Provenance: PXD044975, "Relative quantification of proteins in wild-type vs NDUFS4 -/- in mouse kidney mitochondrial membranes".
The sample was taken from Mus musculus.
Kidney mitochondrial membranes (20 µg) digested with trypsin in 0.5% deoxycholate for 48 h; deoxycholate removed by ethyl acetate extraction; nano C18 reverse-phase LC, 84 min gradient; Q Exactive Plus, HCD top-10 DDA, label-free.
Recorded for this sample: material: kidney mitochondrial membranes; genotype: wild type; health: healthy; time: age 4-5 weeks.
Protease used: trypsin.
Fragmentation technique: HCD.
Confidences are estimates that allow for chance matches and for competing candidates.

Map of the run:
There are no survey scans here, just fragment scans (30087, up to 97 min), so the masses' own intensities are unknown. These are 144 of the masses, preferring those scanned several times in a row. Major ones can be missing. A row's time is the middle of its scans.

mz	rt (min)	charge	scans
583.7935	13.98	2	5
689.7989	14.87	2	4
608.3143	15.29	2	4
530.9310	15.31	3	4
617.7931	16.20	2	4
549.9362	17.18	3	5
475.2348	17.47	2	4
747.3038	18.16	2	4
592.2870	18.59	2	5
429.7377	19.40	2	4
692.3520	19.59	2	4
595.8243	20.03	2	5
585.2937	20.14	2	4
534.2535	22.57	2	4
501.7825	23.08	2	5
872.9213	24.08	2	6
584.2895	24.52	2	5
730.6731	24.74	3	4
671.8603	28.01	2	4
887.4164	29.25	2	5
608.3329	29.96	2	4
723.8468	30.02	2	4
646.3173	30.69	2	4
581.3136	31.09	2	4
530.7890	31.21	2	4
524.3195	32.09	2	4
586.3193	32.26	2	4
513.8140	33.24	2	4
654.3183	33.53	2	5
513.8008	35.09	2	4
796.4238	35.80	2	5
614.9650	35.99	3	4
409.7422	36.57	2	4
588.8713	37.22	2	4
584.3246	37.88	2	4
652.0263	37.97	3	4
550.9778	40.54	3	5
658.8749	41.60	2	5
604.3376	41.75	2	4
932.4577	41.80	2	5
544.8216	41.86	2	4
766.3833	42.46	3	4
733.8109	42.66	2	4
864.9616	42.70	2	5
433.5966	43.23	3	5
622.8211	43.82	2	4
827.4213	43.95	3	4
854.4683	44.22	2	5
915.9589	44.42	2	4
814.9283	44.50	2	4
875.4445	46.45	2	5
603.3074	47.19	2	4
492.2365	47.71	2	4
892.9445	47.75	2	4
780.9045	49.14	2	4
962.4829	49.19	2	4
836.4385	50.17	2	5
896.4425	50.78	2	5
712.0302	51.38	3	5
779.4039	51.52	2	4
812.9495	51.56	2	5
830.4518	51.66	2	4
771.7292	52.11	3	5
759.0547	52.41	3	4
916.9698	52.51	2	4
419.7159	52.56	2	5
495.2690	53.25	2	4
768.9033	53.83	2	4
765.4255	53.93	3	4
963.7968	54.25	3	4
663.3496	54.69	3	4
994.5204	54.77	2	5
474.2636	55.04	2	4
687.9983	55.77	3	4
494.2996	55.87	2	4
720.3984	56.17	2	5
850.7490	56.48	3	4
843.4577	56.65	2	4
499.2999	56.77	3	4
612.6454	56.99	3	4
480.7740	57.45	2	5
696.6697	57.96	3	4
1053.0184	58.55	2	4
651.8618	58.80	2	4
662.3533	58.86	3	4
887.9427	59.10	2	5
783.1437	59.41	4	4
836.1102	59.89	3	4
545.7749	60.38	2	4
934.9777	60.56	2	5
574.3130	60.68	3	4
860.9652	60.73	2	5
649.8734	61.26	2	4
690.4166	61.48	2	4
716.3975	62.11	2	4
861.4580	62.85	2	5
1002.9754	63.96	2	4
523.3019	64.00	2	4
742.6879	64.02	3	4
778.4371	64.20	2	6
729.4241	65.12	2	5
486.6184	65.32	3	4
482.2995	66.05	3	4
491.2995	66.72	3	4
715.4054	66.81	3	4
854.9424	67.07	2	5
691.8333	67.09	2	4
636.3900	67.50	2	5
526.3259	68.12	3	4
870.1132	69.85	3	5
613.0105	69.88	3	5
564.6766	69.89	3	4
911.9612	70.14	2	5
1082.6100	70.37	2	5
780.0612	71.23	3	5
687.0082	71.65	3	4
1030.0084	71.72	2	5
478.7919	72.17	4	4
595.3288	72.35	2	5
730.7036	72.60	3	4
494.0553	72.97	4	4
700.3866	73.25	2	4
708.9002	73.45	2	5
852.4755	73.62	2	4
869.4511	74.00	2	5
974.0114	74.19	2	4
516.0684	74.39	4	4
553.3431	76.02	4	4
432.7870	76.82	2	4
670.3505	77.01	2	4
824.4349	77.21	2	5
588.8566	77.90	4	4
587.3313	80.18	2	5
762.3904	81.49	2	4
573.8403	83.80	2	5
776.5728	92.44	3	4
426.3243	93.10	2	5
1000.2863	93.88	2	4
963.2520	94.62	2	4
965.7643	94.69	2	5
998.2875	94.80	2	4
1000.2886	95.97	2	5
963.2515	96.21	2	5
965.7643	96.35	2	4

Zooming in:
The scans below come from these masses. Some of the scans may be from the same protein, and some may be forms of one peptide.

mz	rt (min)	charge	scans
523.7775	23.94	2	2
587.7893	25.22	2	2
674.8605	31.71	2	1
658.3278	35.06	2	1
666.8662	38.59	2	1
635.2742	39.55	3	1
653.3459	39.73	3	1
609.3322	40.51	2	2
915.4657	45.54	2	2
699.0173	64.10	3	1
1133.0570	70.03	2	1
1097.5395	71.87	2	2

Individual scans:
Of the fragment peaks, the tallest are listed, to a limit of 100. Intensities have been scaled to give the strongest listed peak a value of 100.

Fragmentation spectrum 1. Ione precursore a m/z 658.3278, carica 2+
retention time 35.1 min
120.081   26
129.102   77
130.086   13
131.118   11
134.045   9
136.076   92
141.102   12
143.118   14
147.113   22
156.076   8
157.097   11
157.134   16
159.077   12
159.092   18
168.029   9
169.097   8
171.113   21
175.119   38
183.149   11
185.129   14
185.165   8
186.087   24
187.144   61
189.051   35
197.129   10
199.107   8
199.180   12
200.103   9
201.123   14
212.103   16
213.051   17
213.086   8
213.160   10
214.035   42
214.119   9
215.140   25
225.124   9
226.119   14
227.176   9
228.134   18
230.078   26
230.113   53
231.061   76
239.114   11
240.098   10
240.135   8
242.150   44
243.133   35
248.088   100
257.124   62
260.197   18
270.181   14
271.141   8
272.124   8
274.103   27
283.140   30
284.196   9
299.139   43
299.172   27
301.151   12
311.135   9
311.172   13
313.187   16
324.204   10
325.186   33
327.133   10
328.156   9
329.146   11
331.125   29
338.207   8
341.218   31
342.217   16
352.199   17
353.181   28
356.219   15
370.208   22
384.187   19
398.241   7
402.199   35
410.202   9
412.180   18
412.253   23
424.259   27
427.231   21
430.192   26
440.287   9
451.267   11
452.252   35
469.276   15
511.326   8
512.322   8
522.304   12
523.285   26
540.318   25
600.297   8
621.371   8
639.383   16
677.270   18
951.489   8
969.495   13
Annotated peaks:
| m/z | ion |
|---|---|
| 248.09 | y2 |
| 231.06 | y2-17 |
| 257.12 | b3 |
| 242.15 | GAI internal |
| 452.25 | b5-17 |
| 341.22 | GAIV internal |
| 331.13 | TGDG internal |
| 353.18 | b4-17 |
| 274.10 | TGD internal |
| 523.29 | b6-17 |
| 230.08 | y2-18 |
| 540.32 | b6 |
| 186.09 | b2 |
| 370.21 | b4 |
| 677.27 | y7 |
| 352.20 | b4-18 |
| 639.38 | b7 |
| 469.28 | b5 |
| 270.18 | VAV internal |
| 969.50 | b11 |
| 522.30 | b6-18 |
| 329.15 | y3-18 |
| 239.11 | b3-18 |
| 451.27 | b5-18 |
| 240.10 | b3-17 |
| 134.05 | y1 |
| 284.20 | AIV internal |
| 951.49 | b11-18 |
| 272.12 | DGV internal |
| 271.14 | GVN internal |
| 512.32 | a6 |
| 621.37 | b7-18 |
Best hit: QGAIVAVTGDGVND (almost certain, 99%)
Protein: Sodium/potassium-transporting ATPase subunit alpha-1 (Atp1a1, Q8VDN2) (or a close relative)

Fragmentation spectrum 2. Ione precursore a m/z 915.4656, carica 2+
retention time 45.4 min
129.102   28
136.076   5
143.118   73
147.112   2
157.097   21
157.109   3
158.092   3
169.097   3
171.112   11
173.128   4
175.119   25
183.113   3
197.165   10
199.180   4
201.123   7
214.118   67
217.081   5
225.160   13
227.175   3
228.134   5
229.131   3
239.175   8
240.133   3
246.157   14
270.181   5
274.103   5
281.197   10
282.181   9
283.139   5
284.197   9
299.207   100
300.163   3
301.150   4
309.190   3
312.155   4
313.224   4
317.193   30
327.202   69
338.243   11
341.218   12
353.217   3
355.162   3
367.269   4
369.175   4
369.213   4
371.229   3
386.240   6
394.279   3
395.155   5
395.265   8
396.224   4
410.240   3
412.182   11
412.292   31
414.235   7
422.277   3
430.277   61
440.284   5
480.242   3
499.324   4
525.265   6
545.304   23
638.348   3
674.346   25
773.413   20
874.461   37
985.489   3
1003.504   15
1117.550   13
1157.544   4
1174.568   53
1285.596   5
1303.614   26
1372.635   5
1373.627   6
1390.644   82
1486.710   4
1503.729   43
Annotated peaks:
| m/z | ion |
|---|---|
| 299.21 | a4 |
| 1390.64 | y13 |
| 143.12 | GI-28 internal |
| 327.20 | b4 |
| 214.12 | b3 |
| 430.28 | y4 |
| 1174.57 | y11 |
| 1503.73 | y14 |
| 874.46 | y8 |
| 412.29 | a5 |
| 317.19 | y3 |
| 129.10 | a2 |
| 1303.61 | y12 |
| 175.12 | y1 |
| 674.35 | y6 |
| 545.30 | y5 |
| 157.10 | b2 |
| 773.41 | y7 |
| 1003.50 | y9 |
| 246.16 | y2 |
| 1117.55 | y10 |
| 171.11 | GI internal |
| 284.20 | GII internal |
| 201.12 | IS internal |
| 1373.63 | y13-17 |
| 217.08 | SE internal |
| 440.28 | b5 |
| 1372.64 | y13-18 |
| 274.10 | SEG internal |
| 270.18 | VGI internal |
| 1285.60 | y12-18 |
| 199.18 | II-28 internal |
| 1157.54 | y11-17 |
| 1486.71 | y14-17 |
| 173.13 | IS-28 internal |
| 183.11 | IS-18 internal |
| 371.23 | GIIS internal |
| 227.18 | II internal |
| 985.49 | y9-18 |
| 158.09 | y1-17 |
| 229.13 | y2-17 |
| 422.28 | b5-18 |
| 638.35 | b7-18 |
| 157.11 | y1-18 |
| 309.19 | b4-18 |
| 300.16 | y3-17 |
Best hit: GVGIISEGNETVEDIAAR (almost certain, 99%)
Protein: Sodium/potassium-transporting ATPase subunit alpha-1 (Atp1a1, Q8VDN2) (or a close relative)

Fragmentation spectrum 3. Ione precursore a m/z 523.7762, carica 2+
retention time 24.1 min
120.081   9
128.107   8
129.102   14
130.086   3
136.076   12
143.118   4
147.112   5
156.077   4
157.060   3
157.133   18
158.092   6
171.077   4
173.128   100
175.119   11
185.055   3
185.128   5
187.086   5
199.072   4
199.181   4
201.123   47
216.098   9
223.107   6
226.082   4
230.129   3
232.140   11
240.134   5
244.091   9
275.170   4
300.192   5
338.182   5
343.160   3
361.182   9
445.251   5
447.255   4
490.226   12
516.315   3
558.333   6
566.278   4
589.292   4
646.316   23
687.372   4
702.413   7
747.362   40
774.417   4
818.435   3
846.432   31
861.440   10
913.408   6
Annotated peaks:
| m/z | ion |
|---|---|
| 173.13 | a2 |
| 201.12 | b2 |
| 747.36 | y7 |
| 846.43 | y8 |
| 646.32 | y6 |
| 490.23 | y4 |
| 232.14 | y2 |
| 175.12 | y1 |
| 361.18 | y3 |
| 158.09 | y1-17 |
| 300.19 | b3 |
| 589.29 | y5 |
Best hit: SIVTGVEEGR (almost certain, 99%)
Protein: Sodium/potassium-transporting ATPase subunit alpha-1 (Atp1a1, Q8VDN2) (or a close relative)

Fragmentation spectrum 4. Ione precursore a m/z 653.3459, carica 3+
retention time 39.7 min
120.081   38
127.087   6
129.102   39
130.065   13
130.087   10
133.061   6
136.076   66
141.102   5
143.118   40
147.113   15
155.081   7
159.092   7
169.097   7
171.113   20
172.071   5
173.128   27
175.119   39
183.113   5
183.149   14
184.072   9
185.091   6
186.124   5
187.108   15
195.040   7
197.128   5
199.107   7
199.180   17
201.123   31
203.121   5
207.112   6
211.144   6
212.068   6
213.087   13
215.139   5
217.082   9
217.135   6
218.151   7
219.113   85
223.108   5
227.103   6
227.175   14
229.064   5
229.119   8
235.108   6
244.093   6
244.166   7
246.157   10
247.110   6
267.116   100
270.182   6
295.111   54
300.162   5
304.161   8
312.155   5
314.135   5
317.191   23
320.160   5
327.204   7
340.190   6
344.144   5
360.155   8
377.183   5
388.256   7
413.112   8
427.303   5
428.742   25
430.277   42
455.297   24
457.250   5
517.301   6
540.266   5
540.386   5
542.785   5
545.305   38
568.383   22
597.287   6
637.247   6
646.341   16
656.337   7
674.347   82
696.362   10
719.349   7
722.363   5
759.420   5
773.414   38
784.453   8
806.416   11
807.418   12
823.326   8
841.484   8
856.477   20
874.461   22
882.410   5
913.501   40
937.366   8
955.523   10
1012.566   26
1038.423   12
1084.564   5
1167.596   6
Against scan 2, the neutral mass is about 128.10 Da heavier. Recurring here: scan 2's y1, y2, y3, y4, y5, y6, y7 and y8. Shifted by that mass: scan 2's b4 to 455.30 (b5 here), b5 to 568.38 (b6 here).
Annotated peaks:
| m/z | ion |
|---|---|
| 674.35 | y6 |
| 430.28 | y4 |
| 175.12 | y1 |
| 773.41 | y7 |
| 545.31 | y5 |
| 455.30 | b5 |
| 317.19 | y3 |
| 568.38 | b6 |
| 874.46 | y8 |
| 246.16 | y2 |
| 955.52 | b10 |
| 784.45 | b8 |
| 841.48 | b9 |
| 656.34 | y6-18 |
| 327.20 | GVGI internal |
| 169.10 | b2-17 |
| 1167.60 | b12-18 |
| 270.18 | VGI internal |
| 427.30 | a5 |
| 542.79 | b11^2 |
| 1084.56 | b11 |
| 344.14 | VED internal |
| 540.39 | a6 |
| 300.16 | y3-17 |
| 186.12 | b2 |
Best hit: KGVGIISEGNETVEDIAAR (almost certain, 99%)
Protein: Sodium/potassium-transporting ATPase subunit alpha-1 (Atp1a1, Q8VDN2) (or a close relative)

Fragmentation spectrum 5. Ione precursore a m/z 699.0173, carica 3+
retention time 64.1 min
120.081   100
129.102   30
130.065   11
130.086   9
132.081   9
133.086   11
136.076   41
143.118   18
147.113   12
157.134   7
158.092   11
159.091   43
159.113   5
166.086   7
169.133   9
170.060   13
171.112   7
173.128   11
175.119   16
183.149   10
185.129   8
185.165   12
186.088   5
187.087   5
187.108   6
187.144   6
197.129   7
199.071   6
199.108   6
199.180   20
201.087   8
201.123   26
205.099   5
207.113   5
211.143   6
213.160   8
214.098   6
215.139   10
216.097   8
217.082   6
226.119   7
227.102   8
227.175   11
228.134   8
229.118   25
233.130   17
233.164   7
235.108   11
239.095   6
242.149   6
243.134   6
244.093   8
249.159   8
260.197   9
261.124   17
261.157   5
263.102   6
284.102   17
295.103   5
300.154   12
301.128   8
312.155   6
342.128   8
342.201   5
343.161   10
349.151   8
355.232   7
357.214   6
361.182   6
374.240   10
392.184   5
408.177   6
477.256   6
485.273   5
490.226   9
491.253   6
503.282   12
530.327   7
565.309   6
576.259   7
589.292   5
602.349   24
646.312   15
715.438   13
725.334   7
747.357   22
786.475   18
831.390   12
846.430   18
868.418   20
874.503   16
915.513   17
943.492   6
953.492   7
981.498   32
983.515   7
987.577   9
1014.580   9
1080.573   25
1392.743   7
Compared with scan 3, the neutral mass is about 1048.49 Da heavier. The peaks in common include that scan's y1, y3, y4, y5, y6, y7 and y8.
Annotated peaks:
| m/z | ion |
|---|---|
| 120.08 | immonium F |
| 747.36 | y7 |
| 846.43 | y8 |
| 233.13 | a2 |
| 261.12 | b2 |
| 175.12 | y1 |
| 646.31 | y6 |
| 831.39 | b7 |
| 158.09 | y1-17 |
| 490.23 | y4 |
| 197.13 | b2-64 |
| 361.18 | y3 |
| 357.21 | VTGV internal |
| 589.29 | y5 |
| 342.20 | LLD internal |
Best hit: M(ox)ILLDDNFASIVTGVEEGR (almost certain, 98%)
Protein: Sodium/potassium-transporting ATPase subunit alpha-1 (Atp1a1, Q8VDN2) (or a close relative)

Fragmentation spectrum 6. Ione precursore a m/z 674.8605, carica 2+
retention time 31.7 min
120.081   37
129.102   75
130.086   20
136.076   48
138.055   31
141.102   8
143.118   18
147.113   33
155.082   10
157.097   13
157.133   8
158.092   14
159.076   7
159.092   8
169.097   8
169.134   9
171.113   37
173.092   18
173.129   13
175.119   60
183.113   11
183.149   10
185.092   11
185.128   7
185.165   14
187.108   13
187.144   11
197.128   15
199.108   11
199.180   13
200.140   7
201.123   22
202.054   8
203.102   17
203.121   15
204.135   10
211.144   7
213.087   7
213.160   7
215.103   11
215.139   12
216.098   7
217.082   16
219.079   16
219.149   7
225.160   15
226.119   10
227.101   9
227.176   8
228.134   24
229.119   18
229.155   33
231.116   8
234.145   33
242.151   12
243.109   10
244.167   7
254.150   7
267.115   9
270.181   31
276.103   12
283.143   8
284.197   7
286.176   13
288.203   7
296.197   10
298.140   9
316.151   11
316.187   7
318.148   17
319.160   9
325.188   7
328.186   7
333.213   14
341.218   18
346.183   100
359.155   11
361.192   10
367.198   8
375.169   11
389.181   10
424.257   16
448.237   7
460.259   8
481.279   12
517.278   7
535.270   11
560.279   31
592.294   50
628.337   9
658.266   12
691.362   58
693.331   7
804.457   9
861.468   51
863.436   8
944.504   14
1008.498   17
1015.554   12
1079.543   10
Annotated peaks:
| m/z | ion |
|---|---|
| 346.18 | y7^2 |
| 129.10 | y1-18 |
| 691.36 | y7 |
| 861.47 | y9 |
| 592.29 | y6 |
| 171.11 | b2 |
| 234.15 | y2 |
| 147.11 | y1 |
| 270.18 | b3 |
| 228.13 | GVA internal |
| 130.09 | y1-17 |
| 341.22 | b4 |
| 143.12 | a2 |
| 1008.50 | y10 |
| 318.15 | VAM(ox) internal |
| 424.26 | b5-64 |
| 944.50 | y10-64 |
| 333.21 | y3 |
| 276.10 | AM(ox)G internal |
| 481.28 | b6-64 |
| 375.17 | GVAM(ox) internal |
| 535.27 | y5 |
| 359.16 | VGSD internal |
| 1079.54 | y11 |
| 316.19 | y3-17 |
| 448.24 | y4 |
Best hit: IGVAM(ox)GIVGSDVSK (almost certain, 99%)
Protein: Sodium/potassium-transporting ATPase subunit alpha-1 (Atp1a1, Q8VDN2)

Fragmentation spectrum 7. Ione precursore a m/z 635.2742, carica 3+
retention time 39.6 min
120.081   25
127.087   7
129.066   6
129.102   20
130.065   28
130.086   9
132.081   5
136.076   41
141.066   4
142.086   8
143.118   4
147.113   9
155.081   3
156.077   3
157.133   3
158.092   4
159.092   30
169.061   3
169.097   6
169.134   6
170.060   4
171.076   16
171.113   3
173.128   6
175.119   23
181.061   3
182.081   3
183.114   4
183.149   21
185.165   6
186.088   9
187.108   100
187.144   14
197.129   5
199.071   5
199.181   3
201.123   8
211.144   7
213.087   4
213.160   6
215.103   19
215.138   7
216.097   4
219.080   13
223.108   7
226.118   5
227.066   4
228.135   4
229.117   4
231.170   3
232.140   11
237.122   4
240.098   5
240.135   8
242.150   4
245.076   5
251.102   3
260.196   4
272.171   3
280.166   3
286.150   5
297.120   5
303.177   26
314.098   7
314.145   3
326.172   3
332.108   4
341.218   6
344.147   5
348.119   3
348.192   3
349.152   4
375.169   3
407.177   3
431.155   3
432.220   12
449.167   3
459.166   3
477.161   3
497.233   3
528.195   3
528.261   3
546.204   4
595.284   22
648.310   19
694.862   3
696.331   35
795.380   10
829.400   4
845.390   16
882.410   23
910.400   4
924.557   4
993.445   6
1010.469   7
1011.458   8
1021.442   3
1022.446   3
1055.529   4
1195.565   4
Annotated peaks:
| m/z | ion |
|---|---|
| 187.11 | a2 |
| 136.08 | immonium Y |
| 696.33 | y5 |
| 159.09 | immonium W |
| 303.18 | y2 |
| 175.12 | y1 |
| 882.41 | y6 |
| 595.28 | y4 |
| 215.10 | b2 |
| 432.22 | y3 |
| 186.09 | GQ internal |
| 201.12 | VE-28 internal |
| 314.10 | EDS-18 internal |
| 223.11 | SY-28 internal |
| 1010.47 | y7 |
| 993.45 | y7-17 |
| 344.15 | b3 |
| 245.08 | ED internal |
| 286.15 | y2-17 |
| 332.11 | EDS internal |
| 349.15 | YGQ internal |
| 229.12 | VE internal |
| 158.09 | y1-17 |
| 227.07 | ED-18 internal |
| 546.20 | b5 |
| 251.10 | SY internal |
| 314.15 | GQQ internal |
| 528.20 | b5-18 |
Best hit: DVEDSYGQQWTYEQR (almost certain, 99%)
Protein: Sodium/potassium-transporting ATPase subunit alpha-1 (Atp1a1, Q8VDN2)

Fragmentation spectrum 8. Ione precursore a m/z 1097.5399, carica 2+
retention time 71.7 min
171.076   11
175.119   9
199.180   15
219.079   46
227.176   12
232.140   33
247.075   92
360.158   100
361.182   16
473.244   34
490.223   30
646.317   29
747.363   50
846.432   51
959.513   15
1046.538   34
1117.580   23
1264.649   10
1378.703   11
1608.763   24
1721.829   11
Relative to scan 3, this peptide measures about 1147.53 Da heavier. The peaks in common include that scan's y1, y2, y3, y4, y6, y7 and y8.
Annotated peaks:
| m/z | ion |
|---|---|
| 360.16 | b3 |
| 247.08 | b2 |
| 846.43 | y8 |
| 747.36 | y7 |
| 219.08 | a2 |
| 473.24 | b4 |
| 1046.54 | y10 |
| 232.14 | y2 |
| 490.22 | y4 |
| 646.32 | y6 |
| 1608.76 | y15 |
| 1117.58 | y11 |
| 361.18 | y3 |
| 199.18 | IL-28 internal |
| 959.51 | y9 |
| 227.18 | IL internal |
| 1378.70 | y13 |
| 1721.83 | y16 |
| 1264.65 | y12 |
| 175.12 | y1 |
Best hit: DMILLDDNFASIVTGVEEGR (almost certain, 99%)
Protein: Sodium/potassium-transporting ATPase subunit alpha-1 (Atp1a1, Q8VDN2) (or a close relative)

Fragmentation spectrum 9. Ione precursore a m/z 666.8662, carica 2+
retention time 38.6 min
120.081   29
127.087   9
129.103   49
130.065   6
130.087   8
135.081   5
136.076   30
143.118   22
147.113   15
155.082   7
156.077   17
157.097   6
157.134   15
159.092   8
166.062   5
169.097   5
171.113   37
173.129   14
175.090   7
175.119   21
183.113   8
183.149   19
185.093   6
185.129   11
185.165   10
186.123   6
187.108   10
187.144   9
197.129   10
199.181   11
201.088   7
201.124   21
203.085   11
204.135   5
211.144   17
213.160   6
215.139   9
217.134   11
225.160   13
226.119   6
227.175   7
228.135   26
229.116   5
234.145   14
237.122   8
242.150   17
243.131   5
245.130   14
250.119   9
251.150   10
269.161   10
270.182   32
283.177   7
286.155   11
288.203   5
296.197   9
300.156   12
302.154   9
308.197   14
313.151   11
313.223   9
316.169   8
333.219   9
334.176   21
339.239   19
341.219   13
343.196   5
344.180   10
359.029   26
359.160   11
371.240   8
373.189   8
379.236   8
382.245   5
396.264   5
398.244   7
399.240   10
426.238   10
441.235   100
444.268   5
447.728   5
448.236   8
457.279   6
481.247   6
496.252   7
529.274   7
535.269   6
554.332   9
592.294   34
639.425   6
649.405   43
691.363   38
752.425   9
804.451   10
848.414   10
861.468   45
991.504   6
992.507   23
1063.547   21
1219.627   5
Relative to scan 6, this peptide measures about 15.99 Da lighter. Shared peaks include scan 6's b4, y1, y2, y4, y5, y6, y7 and y9. Shifted by that mass: scan 6's y10 to 992.51, y11 to 1063.55.
Annotated peaks:
| m/z | ion |
|---|---|
| 129.10 | y1-18 |
| 861.47 | y9 |
| 691.36 | y7 |
| 171.11 | b2 |
| 592.29 | y6 |
| 270.18 | b3 |
| 228.14 | GVA internal |
| 992.51 | y10 |
| 143.12 | a2 |
| 1063.55 | y11 |
| 147.11 | y1 |
| 234.15 | y2 |
| 341.22 | b4 |
| 804.45 | y8 |
| 313.22 | a4 |
| 302.15 | VAM internal |
| 130.09 | y1-17 |
| 373.19 | AMGI internal |
| 448.24 | y4 |
| 535.27 | y5 |
| 1219.63 | y13 |
Best hit: IGVAMGIVGSDVSK (almost certain, 99%)
Protein: Sodium/potassium-transporting ATPase subunit alpha-1 (Atp1a1, Q8VDN2)

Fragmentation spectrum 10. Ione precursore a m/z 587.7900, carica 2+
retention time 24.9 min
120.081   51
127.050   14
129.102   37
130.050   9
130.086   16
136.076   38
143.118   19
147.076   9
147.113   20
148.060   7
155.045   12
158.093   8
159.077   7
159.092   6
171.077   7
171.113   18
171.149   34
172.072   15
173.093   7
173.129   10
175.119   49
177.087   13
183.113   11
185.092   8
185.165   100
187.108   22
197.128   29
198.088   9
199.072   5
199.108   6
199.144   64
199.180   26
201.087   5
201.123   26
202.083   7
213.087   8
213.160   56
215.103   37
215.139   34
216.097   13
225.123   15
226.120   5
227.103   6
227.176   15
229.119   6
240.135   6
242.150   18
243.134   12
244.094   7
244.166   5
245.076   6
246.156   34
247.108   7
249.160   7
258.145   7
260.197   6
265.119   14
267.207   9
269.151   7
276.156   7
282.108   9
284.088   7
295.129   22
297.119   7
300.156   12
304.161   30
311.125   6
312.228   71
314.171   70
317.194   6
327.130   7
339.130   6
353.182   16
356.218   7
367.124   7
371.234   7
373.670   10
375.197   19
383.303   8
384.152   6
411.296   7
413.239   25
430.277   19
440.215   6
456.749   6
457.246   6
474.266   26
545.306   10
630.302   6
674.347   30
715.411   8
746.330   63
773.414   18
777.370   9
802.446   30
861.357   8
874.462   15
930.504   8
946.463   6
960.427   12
Against scan 2, this peptide measures about 655.35 Da lighter. The peaks in common include scan 2's y1, y2, y3, y4, y5, y6, y7 and y8.
Annotated peaks:
| m/z | ion |
|---|---|
| 175.12 | y1 |
| 246.16 | y2 |
| 674.35 | y6 |
| 430.28 | y4 |
| 773.41 | y7 |
| 874.46 | y8 |
| 172.07 | b2 |
| 155.05 | b2-17 |
| 545.31 | y5 |
| 158.09 | y1-17 |
| 284.09 | b3-17 |
| 317.19 | y3 |
| 384.15 | b4-18 |
Best hit: GNETVEDIAAR (highly likely, 90%)
Protein: Sodium/potassium-transporting ATPase subunit alpha-1 (Atp1a1, Q8VDN2) (or a close relative)

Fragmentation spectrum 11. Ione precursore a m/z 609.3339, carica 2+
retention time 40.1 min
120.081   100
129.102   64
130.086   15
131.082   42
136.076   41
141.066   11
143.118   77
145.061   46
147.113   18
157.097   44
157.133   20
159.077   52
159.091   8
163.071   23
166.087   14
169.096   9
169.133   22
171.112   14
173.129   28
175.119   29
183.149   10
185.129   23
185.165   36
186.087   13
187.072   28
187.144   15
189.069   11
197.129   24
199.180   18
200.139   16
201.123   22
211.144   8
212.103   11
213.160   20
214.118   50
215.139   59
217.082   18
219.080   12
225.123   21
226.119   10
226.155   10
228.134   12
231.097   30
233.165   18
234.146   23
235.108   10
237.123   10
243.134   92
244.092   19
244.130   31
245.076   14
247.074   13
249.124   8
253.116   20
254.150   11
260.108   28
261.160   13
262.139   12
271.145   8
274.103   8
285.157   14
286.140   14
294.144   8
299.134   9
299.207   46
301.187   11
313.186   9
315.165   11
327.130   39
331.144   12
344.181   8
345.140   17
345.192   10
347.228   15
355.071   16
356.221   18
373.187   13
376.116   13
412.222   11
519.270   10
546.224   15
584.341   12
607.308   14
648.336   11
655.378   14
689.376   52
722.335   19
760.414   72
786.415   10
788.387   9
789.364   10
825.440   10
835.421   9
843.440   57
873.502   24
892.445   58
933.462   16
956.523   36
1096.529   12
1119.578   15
Annotated peaks:
| m/z | ion |
|---|---|
| 843.44 | b9 |
| 145.06 | y2-18 |
| 956.52 | b10 |
| 244.13 | y3-18 |
| 163.07 | y2 |
| 200.14 | b2 |
| 655.38 | b7 |
| 584.34 | b6 |
| 262.14 | y3 |
| 315.17 | b3 |
| 786.42 | b8 |
Best hit: KADIGVAMGIVGS (highly likely, 90%)
Protein: Sodium/potassium-transporting ATPase subunit alpha-1 (Atp1a1, Q8VDN2)

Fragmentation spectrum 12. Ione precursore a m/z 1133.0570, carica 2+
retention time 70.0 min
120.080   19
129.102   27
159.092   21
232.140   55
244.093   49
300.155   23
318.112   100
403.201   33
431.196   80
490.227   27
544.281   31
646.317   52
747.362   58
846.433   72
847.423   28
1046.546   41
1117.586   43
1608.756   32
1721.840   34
Compared with scan 8, this peptide measures about 71.03 Da heavier. Recurring here: scan 8's y4, y6, y7, y8, y10, y11, y15 and y16. Shifted by that mass: scan 8's b2 to 318.11 (b3 here), b3 to 431.20 (b4 here), b4 to 544.28 (b5 here).
Annotated peaks:
| m/z | ion |
|---|---|
| 318.11 | b3 |
| 431.20 | b4 |
| 846.43 | y8 |
| 747.36 | y7 |
| 232.14 | y2 |
| 646.32 | y6 |
| 1117.59 | y11 |
| 1046.55 | y10 |
| 1721.84 | y16 |
| 403.20 | a4 |
| 1608.76 | y15 |
| 544.28 | b5 |
| 490.23 | y4 |
| 120.08 | immonium F |
Best hit: ADMILLDDNFASIVTGVEEGR (almost certain, 99%)
Protein: Sodium/potassium-transporting ATPase subunit alpha-1 (Atp1a1, Q8VDN2) (or a close relative)

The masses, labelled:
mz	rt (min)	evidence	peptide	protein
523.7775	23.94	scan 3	SIVTGVEEGR	Atp1a1 (or a close relative)
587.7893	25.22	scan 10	GNETVEDIAAR	Atp1a1 (or a close relative)
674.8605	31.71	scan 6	IGVAM(ox)GIVGSDVSK	Atp1a1
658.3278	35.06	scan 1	QGAIVAVTGDGVND	Atp1a1 (or a close relative)
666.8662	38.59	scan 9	IGVAMGIVGSDVSK	Atp1a1
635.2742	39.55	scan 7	DVEDSYGQQWTYEQR	Atp1a1
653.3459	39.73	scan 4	KGVGIISEGNETVEDIAAR	Atp1a1 (or a close relative)
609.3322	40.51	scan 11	KADIGVAMGIVGS	Atp1a1
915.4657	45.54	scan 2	GVGIISEGNETVEDIAAR	Atp1a1 (or a close relative)
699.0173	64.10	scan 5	M(ox)ILLDDNFASIVTGVEEGR	Atp1a1 (or a close relative)
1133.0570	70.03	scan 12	ADMILLDDNFASIVTGVEEGR	Atp1a1 (or a close relative)
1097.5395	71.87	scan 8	DMILLDDNFASIVTGVEEGR	Atp1a1 (or a close relative)

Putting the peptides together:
- Scans 1, 2, 3, 4, 5, 6, 7, 8, 9, 10, 11 and 12: 11 peptides of Sodium/potassium-transporting ATPase subunit alpha-1 (Atp1a1, Q8VDN2). These scans cover residues 629-647, 708-721, 727-743, 746-766 and 897-911 of its 1023 residues. 8 of the peptides could also come from a close relative.